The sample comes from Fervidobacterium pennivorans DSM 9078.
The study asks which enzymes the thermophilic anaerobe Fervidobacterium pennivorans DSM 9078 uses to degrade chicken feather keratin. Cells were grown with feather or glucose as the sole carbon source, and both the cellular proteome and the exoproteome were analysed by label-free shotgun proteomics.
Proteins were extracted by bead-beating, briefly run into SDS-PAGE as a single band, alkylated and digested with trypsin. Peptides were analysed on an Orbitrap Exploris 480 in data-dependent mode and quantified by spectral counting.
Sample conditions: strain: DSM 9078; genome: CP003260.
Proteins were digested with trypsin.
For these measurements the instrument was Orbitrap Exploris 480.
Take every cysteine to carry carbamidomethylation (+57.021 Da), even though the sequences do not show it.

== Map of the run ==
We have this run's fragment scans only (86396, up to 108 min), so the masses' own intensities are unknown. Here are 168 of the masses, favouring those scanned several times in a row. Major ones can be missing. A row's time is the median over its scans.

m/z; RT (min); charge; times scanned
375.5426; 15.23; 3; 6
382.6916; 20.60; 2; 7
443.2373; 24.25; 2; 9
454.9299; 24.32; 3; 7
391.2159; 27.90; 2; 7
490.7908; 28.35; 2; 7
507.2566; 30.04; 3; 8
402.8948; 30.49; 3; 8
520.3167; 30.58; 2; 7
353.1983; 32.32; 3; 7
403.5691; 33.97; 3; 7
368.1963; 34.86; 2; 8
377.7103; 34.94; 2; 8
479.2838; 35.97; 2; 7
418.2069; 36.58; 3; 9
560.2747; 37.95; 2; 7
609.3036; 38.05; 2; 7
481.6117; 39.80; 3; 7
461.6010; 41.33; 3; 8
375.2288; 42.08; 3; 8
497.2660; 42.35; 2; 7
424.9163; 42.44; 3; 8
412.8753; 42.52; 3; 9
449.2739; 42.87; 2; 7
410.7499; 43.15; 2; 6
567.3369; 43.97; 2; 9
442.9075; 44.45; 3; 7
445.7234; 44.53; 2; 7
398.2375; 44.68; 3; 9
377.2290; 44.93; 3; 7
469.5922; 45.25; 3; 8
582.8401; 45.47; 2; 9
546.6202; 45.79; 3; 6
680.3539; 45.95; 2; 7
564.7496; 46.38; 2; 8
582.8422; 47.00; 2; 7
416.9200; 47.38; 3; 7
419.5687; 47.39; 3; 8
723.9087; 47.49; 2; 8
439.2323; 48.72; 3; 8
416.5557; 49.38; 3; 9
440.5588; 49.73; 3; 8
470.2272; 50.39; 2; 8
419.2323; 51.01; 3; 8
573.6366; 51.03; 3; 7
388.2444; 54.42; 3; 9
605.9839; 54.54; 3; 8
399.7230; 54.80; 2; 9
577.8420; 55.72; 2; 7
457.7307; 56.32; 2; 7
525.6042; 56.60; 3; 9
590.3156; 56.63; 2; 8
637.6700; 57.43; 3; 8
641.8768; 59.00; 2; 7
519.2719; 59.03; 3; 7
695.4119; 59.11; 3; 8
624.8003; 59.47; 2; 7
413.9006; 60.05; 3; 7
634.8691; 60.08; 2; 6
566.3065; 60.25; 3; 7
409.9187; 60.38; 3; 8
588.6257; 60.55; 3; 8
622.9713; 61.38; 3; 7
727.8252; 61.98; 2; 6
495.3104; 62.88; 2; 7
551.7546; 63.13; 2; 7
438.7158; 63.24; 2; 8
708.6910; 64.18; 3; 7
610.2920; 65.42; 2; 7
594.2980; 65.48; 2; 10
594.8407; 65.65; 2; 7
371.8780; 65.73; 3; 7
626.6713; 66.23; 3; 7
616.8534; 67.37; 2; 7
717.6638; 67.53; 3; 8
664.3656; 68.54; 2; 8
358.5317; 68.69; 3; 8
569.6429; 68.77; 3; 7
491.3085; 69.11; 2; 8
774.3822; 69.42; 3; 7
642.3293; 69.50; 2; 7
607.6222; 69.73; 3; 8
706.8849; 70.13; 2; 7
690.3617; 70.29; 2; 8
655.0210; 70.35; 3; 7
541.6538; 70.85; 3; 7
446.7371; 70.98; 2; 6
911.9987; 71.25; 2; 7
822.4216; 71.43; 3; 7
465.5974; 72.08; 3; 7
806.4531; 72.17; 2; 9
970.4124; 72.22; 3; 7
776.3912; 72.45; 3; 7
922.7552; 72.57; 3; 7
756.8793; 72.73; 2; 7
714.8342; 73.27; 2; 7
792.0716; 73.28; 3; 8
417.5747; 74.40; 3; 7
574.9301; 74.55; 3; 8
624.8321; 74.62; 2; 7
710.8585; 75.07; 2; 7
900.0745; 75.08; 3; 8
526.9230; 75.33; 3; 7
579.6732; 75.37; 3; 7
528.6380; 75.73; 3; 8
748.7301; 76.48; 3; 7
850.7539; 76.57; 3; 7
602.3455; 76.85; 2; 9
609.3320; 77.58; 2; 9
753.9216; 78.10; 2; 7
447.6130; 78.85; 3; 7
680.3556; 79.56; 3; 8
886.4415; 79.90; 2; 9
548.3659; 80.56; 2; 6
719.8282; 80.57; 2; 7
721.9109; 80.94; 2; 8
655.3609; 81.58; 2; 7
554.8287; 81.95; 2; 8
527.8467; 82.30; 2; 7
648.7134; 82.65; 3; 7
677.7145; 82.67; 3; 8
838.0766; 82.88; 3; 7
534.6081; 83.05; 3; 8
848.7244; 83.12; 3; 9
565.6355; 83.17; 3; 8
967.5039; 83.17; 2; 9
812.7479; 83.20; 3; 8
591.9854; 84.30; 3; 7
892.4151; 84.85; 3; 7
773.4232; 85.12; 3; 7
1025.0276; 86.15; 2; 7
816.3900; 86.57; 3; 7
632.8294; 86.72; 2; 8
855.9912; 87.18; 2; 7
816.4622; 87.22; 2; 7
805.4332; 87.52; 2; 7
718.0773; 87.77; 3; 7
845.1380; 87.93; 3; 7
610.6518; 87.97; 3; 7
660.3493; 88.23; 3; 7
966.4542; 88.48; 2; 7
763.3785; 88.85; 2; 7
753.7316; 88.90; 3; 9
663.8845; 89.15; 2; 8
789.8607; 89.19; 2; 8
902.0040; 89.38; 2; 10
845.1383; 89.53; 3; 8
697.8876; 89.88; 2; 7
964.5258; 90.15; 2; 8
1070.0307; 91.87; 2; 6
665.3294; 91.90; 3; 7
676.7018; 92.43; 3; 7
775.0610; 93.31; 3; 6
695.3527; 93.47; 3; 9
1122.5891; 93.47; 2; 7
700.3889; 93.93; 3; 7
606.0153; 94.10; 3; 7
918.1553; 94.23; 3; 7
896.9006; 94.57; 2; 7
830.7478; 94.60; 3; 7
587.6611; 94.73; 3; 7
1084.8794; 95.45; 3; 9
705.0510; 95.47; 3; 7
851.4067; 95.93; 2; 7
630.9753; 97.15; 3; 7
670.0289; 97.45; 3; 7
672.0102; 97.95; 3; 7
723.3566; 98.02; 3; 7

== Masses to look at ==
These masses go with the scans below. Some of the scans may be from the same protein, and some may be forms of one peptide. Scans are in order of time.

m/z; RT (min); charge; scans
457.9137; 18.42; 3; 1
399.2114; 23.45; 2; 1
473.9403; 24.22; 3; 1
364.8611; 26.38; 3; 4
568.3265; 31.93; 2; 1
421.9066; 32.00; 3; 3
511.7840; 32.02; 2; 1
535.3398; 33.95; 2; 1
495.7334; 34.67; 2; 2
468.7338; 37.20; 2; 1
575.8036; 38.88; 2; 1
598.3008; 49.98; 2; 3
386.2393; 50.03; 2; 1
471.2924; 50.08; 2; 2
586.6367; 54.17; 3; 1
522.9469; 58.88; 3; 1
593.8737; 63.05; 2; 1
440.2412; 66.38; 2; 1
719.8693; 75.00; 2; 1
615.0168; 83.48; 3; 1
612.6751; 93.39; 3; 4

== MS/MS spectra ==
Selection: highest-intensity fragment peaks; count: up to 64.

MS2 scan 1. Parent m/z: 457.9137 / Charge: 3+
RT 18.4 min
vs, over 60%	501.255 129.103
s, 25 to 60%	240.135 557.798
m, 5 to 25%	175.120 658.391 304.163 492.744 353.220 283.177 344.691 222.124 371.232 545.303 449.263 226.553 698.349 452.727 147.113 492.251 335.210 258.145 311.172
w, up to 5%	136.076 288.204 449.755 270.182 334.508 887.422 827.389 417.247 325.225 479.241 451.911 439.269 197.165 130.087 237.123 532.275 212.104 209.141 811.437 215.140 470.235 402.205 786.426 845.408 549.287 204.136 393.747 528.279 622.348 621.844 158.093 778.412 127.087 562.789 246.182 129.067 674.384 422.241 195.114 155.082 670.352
Likeliest peptide: EKIPTDRVEER
Match probability: 99%
Labelled peaks: 158.093 y1-NH3, 175.120 y1, 240.135 b2-H2O, 258.145 b2, 304.163 y2, 334.508 y8+++, 344.691 y5++, 353.220 b3-H2O, 371.232 b3, 402.205 y6++, 451.911 parent-H2O+++, 452.727 y7++, 470.235 PTDR internal, 492.251 y8-H2O++, 492.744 y8-NH3++, 501.255 y8++, 532.275 y4, 549.287 y9-NH3++, 557.798 y9++, 621.844 y10++, 622.348 y10++ isotope, 698.349 PTDRVE internal, 887.422 y7-NH3

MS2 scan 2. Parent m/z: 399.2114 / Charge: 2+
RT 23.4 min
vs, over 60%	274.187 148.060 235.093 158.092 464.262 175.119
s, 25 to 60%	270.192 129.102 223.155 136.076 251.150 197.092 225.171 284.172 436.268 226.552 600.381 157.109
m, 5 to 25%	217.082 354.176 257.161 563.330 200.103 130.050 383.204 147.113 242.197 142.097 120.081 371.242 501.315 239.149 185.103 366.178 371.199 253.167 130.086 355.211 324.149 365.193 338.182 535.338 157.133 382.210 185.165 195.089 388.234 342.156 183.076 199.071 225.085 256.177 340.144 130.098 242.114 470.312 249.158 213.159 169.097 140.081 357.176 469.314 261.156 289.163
Likeliest peptide: HIGGVVSE
Match probability: 98%
Labelled peaks: 130.050 y1-H2O, 148.060 y1, 217.082 y2-H2O, 223.155 a2, 235.093 y2, 251.150 b2, 365.193 b4, 436.268 a5, 464.262 b5, 535.338 a6, 563.330 b6

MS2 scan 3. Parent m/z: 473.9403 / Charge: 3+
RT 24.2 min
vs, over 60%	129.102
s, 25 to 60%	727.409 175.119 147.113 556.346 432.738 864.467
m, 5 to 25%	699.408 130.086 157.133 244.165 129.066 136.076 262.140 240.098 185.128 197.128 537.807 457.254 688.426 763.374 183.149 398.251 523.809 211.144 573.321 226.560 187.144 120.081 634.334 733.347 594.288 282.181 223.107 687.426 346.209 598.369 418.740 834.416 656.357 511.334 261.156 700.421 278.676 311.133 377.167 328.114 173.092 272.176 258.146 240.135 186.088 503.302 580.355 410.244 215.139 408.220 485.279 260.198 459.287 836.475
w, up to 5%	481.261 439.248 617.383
Likeliest peptide: RGAILSEHPLAQK
Match probability: 99%
Labelled peaks: 129.102 y1-H2O, 130.086 y1-NH3, 147.113 y1, 258.146 y2-NH3, 278.676 y5++, 282.181 PLA internal, 346.209 y3, 398.251 b4, 432.738 b8++, 481.261 b9++, 511.334 b5, 537.807 b10++, 556.346 y5, 573.321 b11++, 580.355 b6-H2O, 598.369 b6, 727.409 b7, 836.475 a8, 864.467 b8

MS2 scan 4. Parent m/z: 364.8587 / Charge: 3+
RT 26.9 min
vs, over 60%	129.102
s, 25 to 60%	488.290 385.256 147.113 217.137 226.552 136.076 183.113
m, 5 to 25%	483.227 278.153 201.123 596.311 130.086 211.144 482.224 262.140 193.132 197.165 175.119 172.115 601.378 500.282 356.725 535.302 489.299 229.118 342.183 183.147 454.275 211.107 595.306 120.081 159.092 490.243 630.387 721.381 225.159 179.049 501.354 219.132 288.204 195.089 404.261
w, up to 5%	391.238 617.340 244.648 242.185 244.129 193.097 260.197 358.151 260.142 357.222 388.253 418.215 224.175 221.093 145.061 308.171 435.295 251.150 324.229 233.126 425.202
Likeliest peptide: ISGNWMTKR
Match probability: 90%
Labelled peaks: 159.092 imm. W, 175.119 y1, 183.113 b2-H2O, 201.123 b2, 404.261 y3, 418.215 y6++, 490.243 y8++, 535.302 y4, 721.381 y5

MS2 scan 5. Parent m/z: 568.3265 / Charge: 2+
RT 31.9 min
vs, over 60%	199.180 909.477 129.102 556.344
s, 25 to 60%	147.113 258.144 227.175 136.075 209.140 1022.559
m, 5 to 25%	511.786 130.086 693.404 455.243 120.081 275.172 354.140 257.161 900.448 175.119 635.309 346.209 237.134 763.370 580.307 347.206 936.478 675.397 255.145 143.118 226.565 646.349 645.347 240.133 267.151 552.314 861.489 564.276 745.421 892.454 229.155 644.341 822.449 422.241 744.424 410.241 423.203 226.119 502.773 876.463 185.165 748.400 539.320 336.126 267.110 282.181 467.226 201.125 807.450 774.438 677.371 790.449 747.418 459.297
Compared with scan 3, the neutral mass is about 284.16 Da lighter. The peaks in common include that scan's y1, y3 and y5. Moved by the same mass: that scan's b5 to 227.175 (b2 here), b8 to 580.307 (b5 here).
Likeliest peptide: ILSEHPLAQK
Match probability: 99%
Labelled peaks: 129.102 y1-H2O, 130.086 y1-NH3, 147.113 y1, 199.180 a2, 201.125 LS internal, 227.175 b2, 257.161 y2-H2O, 258.144 y2-NH3, 267.110 EH internal, 275.172 y2, 282.181 PLA internal, 346.209 y3, 347.206 y6++, 354.140 SEH internal, 410.241 PLAQ internal, 422.241 b8-H2O++, 455.243 y8++, 459.297 y4, 467.226 LSEH internal, 502.773 y9-H2O++, 511.786 y9++, 539.320 y5-NH3, 552.314 a5, 556.344 y5, 580.307 b5, 677.371 b6, 693.404 y6, 790.449 b7, 822.449 y7, 861.489 b8, 892.454 y8-NH3, 909.477 y8, 1022.559 y9

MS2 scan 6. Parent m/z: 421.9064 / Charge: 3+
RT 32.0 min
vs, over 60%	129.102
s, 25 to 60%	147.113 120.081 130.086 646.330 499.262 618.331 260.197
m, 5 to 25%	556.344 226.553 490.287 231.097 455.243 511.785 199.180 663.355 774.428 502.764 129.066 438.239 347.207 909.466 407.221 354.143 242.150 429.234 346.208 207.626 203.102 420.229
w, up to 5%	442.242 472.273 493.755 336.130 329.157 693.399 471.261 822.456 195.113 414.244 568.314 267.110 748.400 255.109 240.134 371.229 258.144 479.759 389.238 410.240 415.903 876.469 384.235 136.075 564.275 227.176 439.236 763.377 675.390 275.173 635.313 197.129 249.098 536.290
Compared with scan 5, this peptide measures about 128.06 Da heavier. Recurring here: scan 5's y2, y3, y5, y6, y6++, y7, y8++ and y9++.
Likeliest peptide: GAILSEHPLAQK
Match probability: 99%
Labelled peaks: 129.066 b2, 129.102 y1-H2O, 130.086 y1-NH3, 147.113 y1, 242.150 b3, 258.144 y2-NH3, 275.173 y2, 336.130 SEH-H2O internal, 346.208 y3, 347.207 y6++, 354.143 SEH internal, 410.240 PLAQ internal, 415.903 parent-H2O+++, 455.243 y8++, 511.785 y9++, 556.344 y5, 693.399 y6, 822.456 y7
Probably mixed in: DRGLGFKTELK/3 at m/z 421.91, with 260.197 y2, 329.157 b3, 389.238 y3, 442.242 b4, 490.287 y4, 499.262 b5, 646.330 b6, 774.428 b7

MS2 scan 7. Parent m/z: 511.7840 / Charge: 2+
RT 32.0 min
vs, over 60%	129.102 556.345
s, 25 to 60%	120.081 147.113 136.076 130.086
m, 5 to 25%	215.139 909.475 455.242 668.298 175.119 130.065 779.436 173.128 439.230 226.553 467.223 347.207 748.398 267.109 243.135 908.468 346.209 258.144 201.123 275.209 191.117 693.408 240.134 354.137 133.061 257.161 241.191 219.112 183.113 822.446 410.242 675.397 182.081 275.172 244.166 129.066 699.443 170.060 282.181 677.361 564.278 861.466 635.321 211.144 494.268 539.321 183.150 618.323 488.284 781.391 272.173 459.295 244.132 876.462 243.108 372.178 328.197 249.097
Against scan 5, this peptide measures about 113.09 Da lighter. Recurring here: that scan's y3, y4, y5, y6, y6++, y7, y8 and y8++. Moved by the same mass: scan 5's b5 to 467.223 (b4 here), b6 to 564.278 (b5 here), b7 to 677.361 (b6 here), b8 to 748.398 (b7 here).
Likeliest peptide: LSEHPLAQK
Match probability: 99%
Labelled peaks: 129.102 y1-H2O, 130.086 y1-NH3, 147.113 y1, 173.128 a2, 183.113 b2-H2O, 201.123 b2, 257.161 y2-H2O, 258.144 y2-NH3, 275.172 y2, 282.181 PLA internal, 328.197 y3-H2O, 346.209 y3, 347.207 y6++, 354.137 SEH internal, 410.242 PLAQ internal, 439.230 a4, 455.242 y8++, 459.295 y4, 467.223 b4, 539.321 y5-NH3, 556.345 y5, 564.278 b5, 677.361 b6, 693.408 y6, 748.398 b7, 822.446 y7, 876.462 b8, 909.475 y8

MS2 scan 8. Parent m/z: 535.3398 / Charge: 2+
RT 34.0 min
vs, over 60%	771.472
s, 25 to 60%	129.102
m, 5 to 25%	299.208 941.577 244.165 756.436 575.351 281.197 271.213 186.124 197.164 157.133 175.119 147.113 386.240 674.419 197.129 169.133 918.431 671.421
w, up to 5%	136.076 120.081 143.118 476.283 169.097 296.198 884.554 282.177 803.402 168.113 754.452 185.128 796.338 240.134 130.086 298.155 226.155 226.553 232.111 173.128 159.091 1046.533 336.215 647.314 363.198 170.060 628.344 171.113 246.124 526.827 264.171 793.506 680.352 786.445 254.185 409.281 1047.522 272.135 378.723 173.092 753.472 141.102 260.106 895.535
Likeliest peptide: KGIPVVITSR
Match probability: 99%
Labelled peaks: 143.118 GI-CO internal, 168.113 b2-H2O, 169.097 b2-NH3, 169.133 PV-CO internal, 171.113 GI internal, 175.119 y1, 186.124 b2, 197.129 PV internal, 271.213 a3, 281.197 b3-H2O, 296.198 PVV internal, 299.208 b3, 363.198 y3, 386.240 y7++, 409.281 IPVV internal, 476.283 y4, 526.827 parent-NH3++, 575.351 y5, 674.419 y6, 754.452 y7-NH3, 771.472 y7, 884.554 y8, 941.577 y9

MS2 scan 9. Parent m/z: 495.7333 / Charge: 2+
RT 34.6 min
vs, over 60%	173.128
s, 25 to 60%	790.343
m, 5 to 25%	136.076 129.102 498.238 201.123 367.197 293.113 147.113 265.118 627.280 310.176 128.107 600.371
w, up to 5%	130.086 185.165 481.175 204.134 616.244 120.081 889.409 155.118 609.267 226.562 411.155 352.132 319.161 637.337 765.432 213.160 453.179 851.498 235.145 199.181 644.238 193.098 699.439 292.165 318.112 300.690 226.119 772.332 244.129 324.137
Likeliest peptide: TVYEMGYK
Match probability: 99%
Labelled peaks: 129.102 y1-H2O, 130.086 y1-NH3, 136.076 imm. Y, 147.113 y1, 173.128 a2, 201.123 b2, 265.118 YE-CO internal, 292.165 y2-H2O, 293.113 YE internal, 310.176 y2, 318.112 EMG internal, 352.132 MGY internal, 367.197 y3, 481.175 YEMG internal, 498.238 y4, 609.267 y5-H2O, 627.280 y5, 772.332 y6-H2O, 790.343 y6, 889.409 y7

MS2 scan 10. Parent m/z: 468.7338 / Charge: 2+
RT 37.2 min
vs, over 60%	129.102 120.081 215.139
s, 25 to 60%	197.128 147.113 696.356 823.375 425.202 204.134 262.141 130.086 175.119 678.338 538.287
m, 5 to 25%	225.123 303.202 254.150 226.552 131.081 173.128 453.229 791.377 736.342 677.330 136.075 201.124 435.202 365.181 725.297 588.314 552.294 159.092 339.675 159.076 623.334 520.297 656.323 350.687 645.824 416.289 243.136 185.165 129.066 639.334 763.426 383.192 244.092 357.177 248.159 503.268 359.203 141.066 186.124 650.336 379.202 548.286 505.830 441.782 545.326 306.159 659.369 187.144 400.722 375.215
Compared with scan 4, the neutral mass is about 156.10 Da lighter. The peaks in common include scan 4's b2. Moved by the same mass: scan 4's y3 to 248.159 (y2 here), y4 to 379.202 (y3 here).
Likeliest peptide: ISGNWMTK
Match probability: 98%
Labelled peaks: 129.102 y1-H2O, 130.086 y1-NH3, 147.113 y1, 159.092 imm. W, 173.128 a2, 201.124 b2, 248.159 y2, 379.202 y3, 736.342 y6, 823.375 y7
Probably mixed in: KMKDELNELVGK/3 at m/z 468.59, with 204.134 y2, 303.202 y3, 416.289 y4, 545.326 y5, 659.369 y6

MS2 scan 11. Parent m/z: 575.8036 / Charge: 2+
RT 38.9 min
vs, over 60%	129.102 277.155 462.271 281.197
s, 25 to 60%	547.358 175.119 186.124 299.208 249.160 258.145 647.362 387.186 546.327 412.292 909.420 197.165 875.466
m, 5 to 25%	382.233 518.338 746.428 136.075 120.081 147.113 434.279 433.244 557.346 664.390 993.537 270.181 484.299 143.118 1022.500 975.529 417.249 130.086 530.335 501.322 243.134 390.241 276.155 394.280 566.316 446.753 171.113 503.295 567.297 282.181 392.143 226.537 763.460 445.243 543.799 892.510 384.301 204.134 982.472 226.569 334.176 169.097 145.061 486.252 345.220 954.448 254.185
Likeliest peptide: KIDEFLEEK
Match probability: 99%
Labelled peaks: 120.081 imm. F, 129.102 y1-H2O, 130.086 y1-NH3, 147.113 y1, 258.145 y2-H2O, 276.155 y2, 387.186 y3-H2O, 486.252 b4, 567.297 parent-NH3++, 909.420 y7, 1022.500 y8

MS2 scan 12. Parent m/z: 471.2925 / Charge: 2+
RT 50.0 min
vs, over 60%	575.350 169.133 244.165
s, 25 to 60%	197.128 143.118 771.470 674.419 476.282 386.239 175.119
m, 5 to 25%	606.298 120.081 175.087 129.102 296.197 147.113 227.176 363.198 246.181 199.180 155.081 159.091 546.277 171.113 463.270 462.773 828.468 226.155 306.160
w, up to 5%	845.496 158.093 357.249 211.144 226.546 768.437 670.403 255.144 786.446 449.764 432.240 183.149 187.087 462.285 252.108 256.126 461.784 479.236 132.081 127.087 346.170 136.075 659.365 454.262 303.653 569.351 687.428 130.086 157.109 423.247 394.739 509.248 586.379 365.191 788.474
Against scan 8, this peptide measures about 128.09 Da lighter. Shared peaks include scan 8's y1, y3, y4, y5, y6, y7 and y7++. Shifted by that mass: scan 8's b3 to 171.113 (b2 here).
Likeliest peptide: GIPVVITSR
Match probability: 99%
Labelled peaks: 143.118 a2, 157.109 y1-H2O, 158.093 y1-NH3, 169.133 PV-CO internal, 171.113 b2, 175.119 y1, 183.149 IP-CO internal, 197.128 PV internal, 211.144 IP internal, 296.197 PVV internal, 346.170 y3-NH3, 363.198 y3, 386.239 y7++, 462.285 parent-H2O++, 476.282 y4, 575.350 y5, 674.419 y6, 771.470 y7
Probably mixed in: INHNLSALNAWR/3 at m/z 470.25, with 365.191 b3, 479.236 b4, 546.277 y4, 659.365 y5

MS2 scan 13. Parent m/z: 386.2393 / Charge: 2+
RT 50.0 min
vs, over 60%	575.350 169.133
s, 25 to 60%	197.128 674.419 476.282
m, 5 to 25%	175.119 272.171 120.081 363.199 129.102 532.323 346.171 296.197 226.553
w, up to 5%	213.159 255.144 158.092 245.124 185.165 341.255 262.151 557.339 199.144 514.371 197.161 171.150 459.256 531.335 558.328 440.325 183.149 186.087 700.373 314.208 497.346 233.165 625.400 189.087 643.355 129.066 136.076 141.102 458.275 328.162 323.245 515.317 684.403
Against scan 12, this peptide measures about 170.11 Da lighter. Shared peaks include scan 12's y1, y3, y4, y5 and y6.
Likeliest peptide: PVVITSR
Match probability: 99%
Labelled peaks: 158.092 y1-NH3, 169.133 a2, 171.150 VV-CO internal, 175.119 y1, 185.165 VI-CO internal, 189.087 TS internal, 197.128 b2, 199.144 VV internal, 213.159 VI internal, 245.124 y2-NH3, 262.151 y2, 296.197 b3, 314.208 VIT internal, 346.171 y3-NH3, 363.199 y3, 458.275 y4-H2O, 459.256 y4-NH3, 476.282 y4, 557.339 y5-H2O, 558.328 y5-NH3, 575.350 y5, 674.419 y6

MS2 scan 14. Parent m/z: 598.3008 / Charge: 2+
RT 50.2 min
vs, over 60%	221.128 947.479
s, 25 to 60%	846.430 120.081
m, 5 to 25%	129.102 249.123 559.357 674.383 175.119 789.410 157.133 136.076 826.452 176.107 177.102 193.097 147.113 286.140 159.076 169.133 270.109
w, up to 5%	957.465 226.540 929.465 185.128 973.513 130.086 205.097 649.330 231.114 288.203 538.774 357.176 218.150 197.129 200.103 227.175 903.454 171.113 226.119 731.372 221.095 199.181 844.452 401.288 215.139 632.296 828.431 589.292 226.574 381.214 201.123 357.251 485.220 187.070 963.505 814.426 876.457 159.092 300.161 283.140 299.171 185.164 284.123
Likeliest peptide: TFTGDDGTILR
Match probability: 99%
Labelled peaks: 120.081 imm. F, 159.076 TG internal, 175.119 y1, 197.129 TI-H2O internal, 199.181 IL-CO internal, 215.139 TI internal, 221.128 a2, 227.175 IL internal, 231.114 b2-H2O, 249.123 b2, 288.203 y2, 401.288 y3, 538.774 y10-H2O++, 559.357 y5, 589.292 parent-H2O++, 674.383 y6, 789.410 y7, 846.430 y8, 929.465 y9-H2O, 947.479 y9

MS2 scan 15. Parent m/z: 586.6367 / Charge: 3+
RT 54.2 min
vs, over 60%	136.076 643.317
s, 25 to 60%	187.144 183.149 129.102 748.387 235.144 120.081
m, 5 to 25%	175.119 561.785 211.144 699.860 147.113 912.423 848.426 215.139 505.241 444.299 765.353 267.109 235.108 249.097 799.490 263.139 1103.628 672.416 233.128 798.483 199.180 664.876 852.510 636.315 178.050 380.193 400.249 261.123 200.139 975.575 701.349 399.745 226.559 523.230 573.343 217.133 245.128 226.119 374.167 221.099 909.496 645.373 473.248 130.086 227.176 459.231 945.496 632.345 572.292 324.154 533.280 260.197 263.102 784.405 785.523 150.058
Likeliest peptide: VYPIYGYTGGGADLRR
Match probability: 90%
Labelled peaks: 136.076 imm. Y, 175.119 y1, 235.144 a2, 245.128 b2-H2O, 263.139 b2, 533.280 y10++, 561.785 y11++, 643.317 y12++, 699.860 y13++, 748.387 y14++, 784.405 y8-NH3

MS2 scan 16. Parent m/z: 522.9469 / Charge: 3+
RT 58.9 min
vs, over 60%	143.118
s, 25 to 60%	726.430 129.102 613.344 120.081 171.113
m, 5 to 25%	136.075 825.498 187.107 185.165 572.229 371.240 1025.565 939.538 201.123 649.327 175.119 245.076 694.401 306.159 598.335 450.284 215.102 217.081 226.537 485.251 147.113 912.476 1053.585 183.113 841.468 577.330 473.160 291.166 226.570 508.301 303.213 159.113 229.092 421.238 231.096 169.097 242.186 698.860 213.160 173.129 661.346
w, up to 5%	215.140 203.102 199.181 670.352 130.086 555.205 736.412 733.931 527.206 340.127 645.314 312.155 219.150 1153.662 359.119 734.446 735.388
Likeliest peptide: GLVDENNVIYFRK
Match probability: 99%
Labelled peaks: 120.081 imm. F, 129.102 y1-H2O, 130.086 y1-NH3, 136.075 imm. Y, 143.118 a2, 147.113 y1, 171.113 b2, 185.165 LV-CO internal, 187.107 VD-CO internal, 213.160 LV internal, 215.102 VD internal, 217.081 DE-CO internal, 229.092 NN internal, 242.186 a3, 245.076 DE internal, 303.213 y2, 359.119 DEN internal, 450.284 y3, 473.160 DENN internal, 613.344 y4, 649.327 y10++, 698.860 y11++, 726.430 y5, 825.498 y6, 939.538 y7, 1053.585 y8

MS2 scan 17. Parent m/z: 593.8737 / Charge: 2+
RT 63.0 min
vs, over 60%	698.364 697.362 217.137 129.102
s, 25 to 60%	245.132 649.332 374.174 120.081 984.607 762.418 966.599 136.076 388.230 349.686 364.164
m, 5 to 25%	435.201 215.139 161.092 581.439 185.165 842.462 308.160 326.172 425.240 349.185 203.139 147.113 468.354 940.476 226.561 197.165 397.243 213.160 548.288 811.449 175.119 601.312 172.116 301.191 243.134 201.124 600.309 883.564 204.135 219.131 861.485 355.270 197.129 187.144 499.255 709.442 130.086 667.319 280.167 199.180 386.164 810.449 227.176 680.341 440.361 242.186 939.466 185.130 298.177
Likeliest peptide: KIIIISTGGTIA
Match probability: 90%
Labelled peaks: 185.130 y2-H2O, 203.139 y2, 242.186 b2, 355.270 b3, 440.361 a4, 468.354 b4, 581.439 b5, 883.564 b9, 966.599 b10-H2O, 984.607 b10

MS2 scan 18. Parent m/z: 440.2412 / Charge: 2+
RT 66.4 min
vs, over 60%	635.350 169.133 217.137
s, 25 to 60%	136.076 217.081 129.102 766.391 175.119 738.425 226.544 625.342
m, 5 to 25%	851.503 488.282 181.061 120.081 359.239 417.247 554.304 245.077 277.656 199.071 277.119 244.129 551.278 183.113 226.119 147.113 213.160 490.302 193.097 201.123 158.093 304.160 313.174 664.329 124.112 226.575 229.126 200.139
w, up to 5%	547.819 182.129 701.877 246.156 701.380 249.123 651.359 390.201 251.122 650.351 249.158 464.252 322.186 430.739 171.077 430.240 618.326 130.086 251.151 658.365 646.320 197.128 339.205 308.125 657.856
Likeliest peptide: LMFELAR
Match probability: 50%
Other possibilities: LMFEIAR (confidence 50%)
Leucine and isoleucine cannot be told apart here.
Labelled peaks (first sequence): 120.081 imm. F, 158.093 y1-NH3, 175.119 y1, 217.137 a2, 229.126 y2-NH3, 246.156 y2, 359.239 y3, 390.201 FEL internal, 488.282 y4, 618.326 y5-NH3, 635.350 y5, 766.391 y6

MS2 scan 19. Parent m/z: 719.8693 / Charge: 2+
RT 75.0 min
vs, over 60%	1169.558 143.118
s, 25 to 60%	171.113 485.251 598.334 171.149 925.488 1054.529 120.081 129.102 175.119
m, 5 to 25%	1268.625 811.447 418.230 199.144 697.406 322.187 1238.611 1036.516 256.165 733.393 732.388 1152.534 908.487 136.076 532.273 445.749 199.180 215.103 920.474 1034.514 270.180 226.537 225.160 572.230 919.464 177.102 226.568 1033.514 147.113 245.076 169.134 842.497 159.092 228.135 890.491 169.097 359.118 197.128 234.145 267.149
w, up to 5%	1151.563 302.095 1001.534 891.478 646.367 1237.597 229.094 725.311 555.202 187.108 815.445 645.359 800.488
Against scan 16, the neutral mass is about 128.09 Da lighter. Shared peaks include scan 16's b2. Moved by the same mass: scan 16's y2 to 175.119 (y1 here), y3 to 322.187 (y2 here), y4 to 485.251 (y3 here), y5 to 598.334 (y4 here), y6 to 697.406 (y5 here).
Likeliest peptide: GLVDENNVIYFR
Match probability: 99%
Labelled peaks: 120.081 imm. F, 136.076 imm. Y, 143.118 a2, 171.113 b2, 175.119 y1, 187.108 VD-CO internal, 215.103 VD internal, 229.094 NN internal, 245.076 DE internal, 270.180 b3, 322.187 y2, 359.118 DEN internal, 485.251 y3, 598.334 y4, 697.406 y5, 725.311 b7-NH3, 811.447 y6, 925.488 y7, 1036.516 y8-H2O, 1054.529 y8, 1152.534 y9-NH3, 1169.558 y9, 1268.625 y10

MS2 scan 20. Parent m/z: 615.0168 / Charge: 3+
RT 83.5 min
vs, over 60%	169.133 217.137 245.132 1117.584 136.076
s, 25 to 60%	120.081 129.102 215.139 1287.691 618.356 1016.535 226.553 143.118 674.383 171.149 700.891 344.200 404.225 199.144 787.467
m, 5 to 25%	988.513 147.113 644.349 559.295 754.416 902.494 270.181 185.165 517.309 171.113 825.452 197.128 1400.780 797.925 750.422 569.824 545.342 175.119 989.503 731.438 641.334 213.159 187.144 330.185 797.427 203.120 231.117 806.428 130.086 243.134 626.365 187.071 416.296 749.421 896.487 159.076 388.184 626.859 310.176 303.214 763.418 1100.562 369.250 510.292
Likeliest peptide: LMVVLGITNDIEEIRK
Match probability: 99%
Labelled peaks: 129.102 y1-H2O, 130.086 y1-NH3, 143.118 LG-CO internal, 147.113 y1, 171.113 LG internal, 171.149 VV-CO internal, 185.165 VL-CO internal, 187.144 IT-CO internal, 197.128 IT-H2O internal, 199.144 VV internal, 203.120 MV-CO internal, 213.159 VL internal, 215.139 IT internal, 217.137 a2, 231.117 MV internal, 245.132 b2, 270.181 VLG internal, 303.214 y2, 330.185 MVV internal, 344.200 b3, 369.250 VVLG internal, 416.296 y3, 545.342 y4, 559.295 y9++, 644.349 y11++, 674.383 y5, 700.891 y12++, 750.422 y13++, 787.467 y6, 902.494 y7, 1016.535 y8, 1100.562 y9-NH3, 1117.584 y9, 1287.691 y11, 1400.780 y12
Probably mixed in: EIYALMSLYK/2 at m/z 615.83, with 243.134 b2, 310.176 y2, 510.292 y4, 641.334 y5, 754.416 y6, 825.452 y7, 988.513 y8

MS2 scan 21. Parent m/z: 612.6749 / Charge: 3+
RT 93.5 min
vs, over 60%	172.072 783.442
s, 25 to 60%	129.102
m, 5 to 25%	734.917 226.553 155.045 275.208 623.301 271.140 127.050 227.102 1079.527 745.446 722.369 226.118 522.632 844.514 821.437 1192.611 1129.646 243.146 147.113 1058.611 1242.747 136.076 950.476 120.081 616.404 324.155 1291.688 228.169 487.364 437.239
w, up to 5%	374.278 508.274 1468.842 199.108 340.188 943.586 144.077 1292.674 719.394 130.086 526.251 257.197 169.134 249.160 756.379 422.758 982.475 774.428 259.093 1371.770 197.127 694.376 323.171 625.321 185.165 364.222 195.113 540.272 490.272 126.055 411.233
Likeliest peptide: GNVPPELADVVEEIVKK
Match probability: 99%
Labelled peaks: 129.102 y1-H2O, 130.086 y1-NH3, 144.077 a2, 147.113 y1, 155.045 b2-NH3, 169.134 VP-CO internal, 172.072 b2, 195.113 PP internal, 197.127 VP internal, 199.108 PE-CO internal, 227.102 PE internal, 228.169 VK internal, 243.146 a3, 257.197 y2-H2O, 259.093 EE internal, 271.140 b3, 275.208 y2, 324.155 PPE internal, 340.188 PEL internal, 364.222 y6-H2O++, 374.278 y3, 422.758 y7++, 437.239 PPEL internal, 487.364 y4, 508.274 PPELA internal, 522.632 y14+++, 526.251 PELAD internal, 616.404 y5, 623.301 PPELAD internal, 625.321 PELADV internal, 734.917 y13++, 745.446 y6, 783.442 y14++, 844.514 y7, 943.586 y8, 1058.611 y9, 1129.646 y10, 1371.770 y12, 1468.842 y13

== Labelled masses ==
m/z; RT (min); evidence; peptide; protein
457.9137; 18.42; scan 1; EKIPTDRVEER; L-asparaginase/GlutRNAGln amidotransferase subunit D (H9UEK9)
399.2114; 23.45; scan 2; HIGGVVSE; L-asparaginase/GlutRNAGln amidotransferase subunit D (H9UEK9)
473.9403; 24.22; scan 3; RGAILSEHPLAQK; L-asparaginase/GlutRNAGln amidotransferase subunit D (H9UEK9)
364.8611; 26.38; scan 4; ISGNWMTKR; L-asparaginase/GlutRNAGln amidotransferase subunit D (H9UEK9)
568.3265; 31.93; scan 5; ILSEHPLAQK; L-asparaginase/GlutRNAGln amidotransferase subunit D (H9UEK9)
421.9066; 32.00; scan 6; GAILSEHPLAQK; L-asparaginase/GlutRNAGln amidotransferase subunit D (H9UEK9)
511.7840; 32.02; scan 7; LSEHPLAQK; L-asparaginase/GlutRNAGln amidotransferase subunit D (H9UEK9)
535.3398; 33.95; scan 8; KGIPVVITSR; L-asparaginase/GlutRNAGln amidotransferase subunit D (H9UEK9)
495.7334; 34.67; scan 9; TVYEMGYK; L-asparaginase/GlutRNAGln amidotransferase subunit D (H9UEK9)
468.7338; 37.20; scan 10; ISGNWMTK; L-asparaginase/GlutRNAGln amidotransferase subunit D (H9UEK9)
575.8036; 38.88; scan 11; KIDEFLEEK; L-asparaginase/GlutRNAGln amidotransferase subunit D (H9UEK9)
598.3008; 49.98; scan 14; TFTGDDGTILR; L-asparaginase/GlutRNAGln amidotransferase subunit D (H9UEK9)
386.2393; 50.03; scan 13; PVVITSR; L-asparaginase/GlutRNAGln amidotransferase subunit D (H9UEK9)
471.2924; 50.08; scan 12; GIPVVITSR; L-asparaginase/GlutRNAGln amidotransferase subunit D (H9UEK9)
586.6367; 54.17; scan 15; VYPIYGYTGGGADLRR; L-asparaginase/GlutRNAGln amidotransferase subunit D (H9UEK9)
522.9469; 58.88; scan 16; GLVDENNVIYFRK; L-asparaginase/GlutRNAGln amidotransferase subunit D (H9UEK9)
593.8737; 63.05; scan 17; KIIIISTGGTIA; L-asparaginase/GlutRNAGln amidotransferase subunit D (H9UEK9)
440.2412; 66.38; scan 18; LMFELAR (I or L uncertain); L-asparaginase/GlutRNAGln amidotransferase subunit D (H9UEK9)
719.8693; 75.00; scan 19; GLVDENNVIYFR; L-asparaginase/GlutRNAGln amidotransferase subunit D (H9UEK9)
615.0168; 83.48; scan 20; LMVVLGITNDIEEIRK; L-asparaginase/GlutRNAGln amidotransferase subunit D (H9UEK9)
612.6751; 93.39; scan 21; GNVPPELADVVEEIVKK; L-asparaginase/GlutRNAGln amidotransferase subunit D (H9UEK9)

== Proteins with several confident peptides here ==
- Scans 1, 2, 3, 4, 5, 6, 7, 8, 9, 10, 11, 12, 13, 14, 15, 16, 17, 18, 19, 20 and 21: 21 peptides of L-asparaginase/GlutRNAGln amidotransferase subunit D (Ferpe_1903, H9UEK9). These scans cover residues 2-10, 13-24, 71-86, 188-200, 205-215, 221-239, 249-274, 280-308, 313-328 and 333-340 of its 343 residues.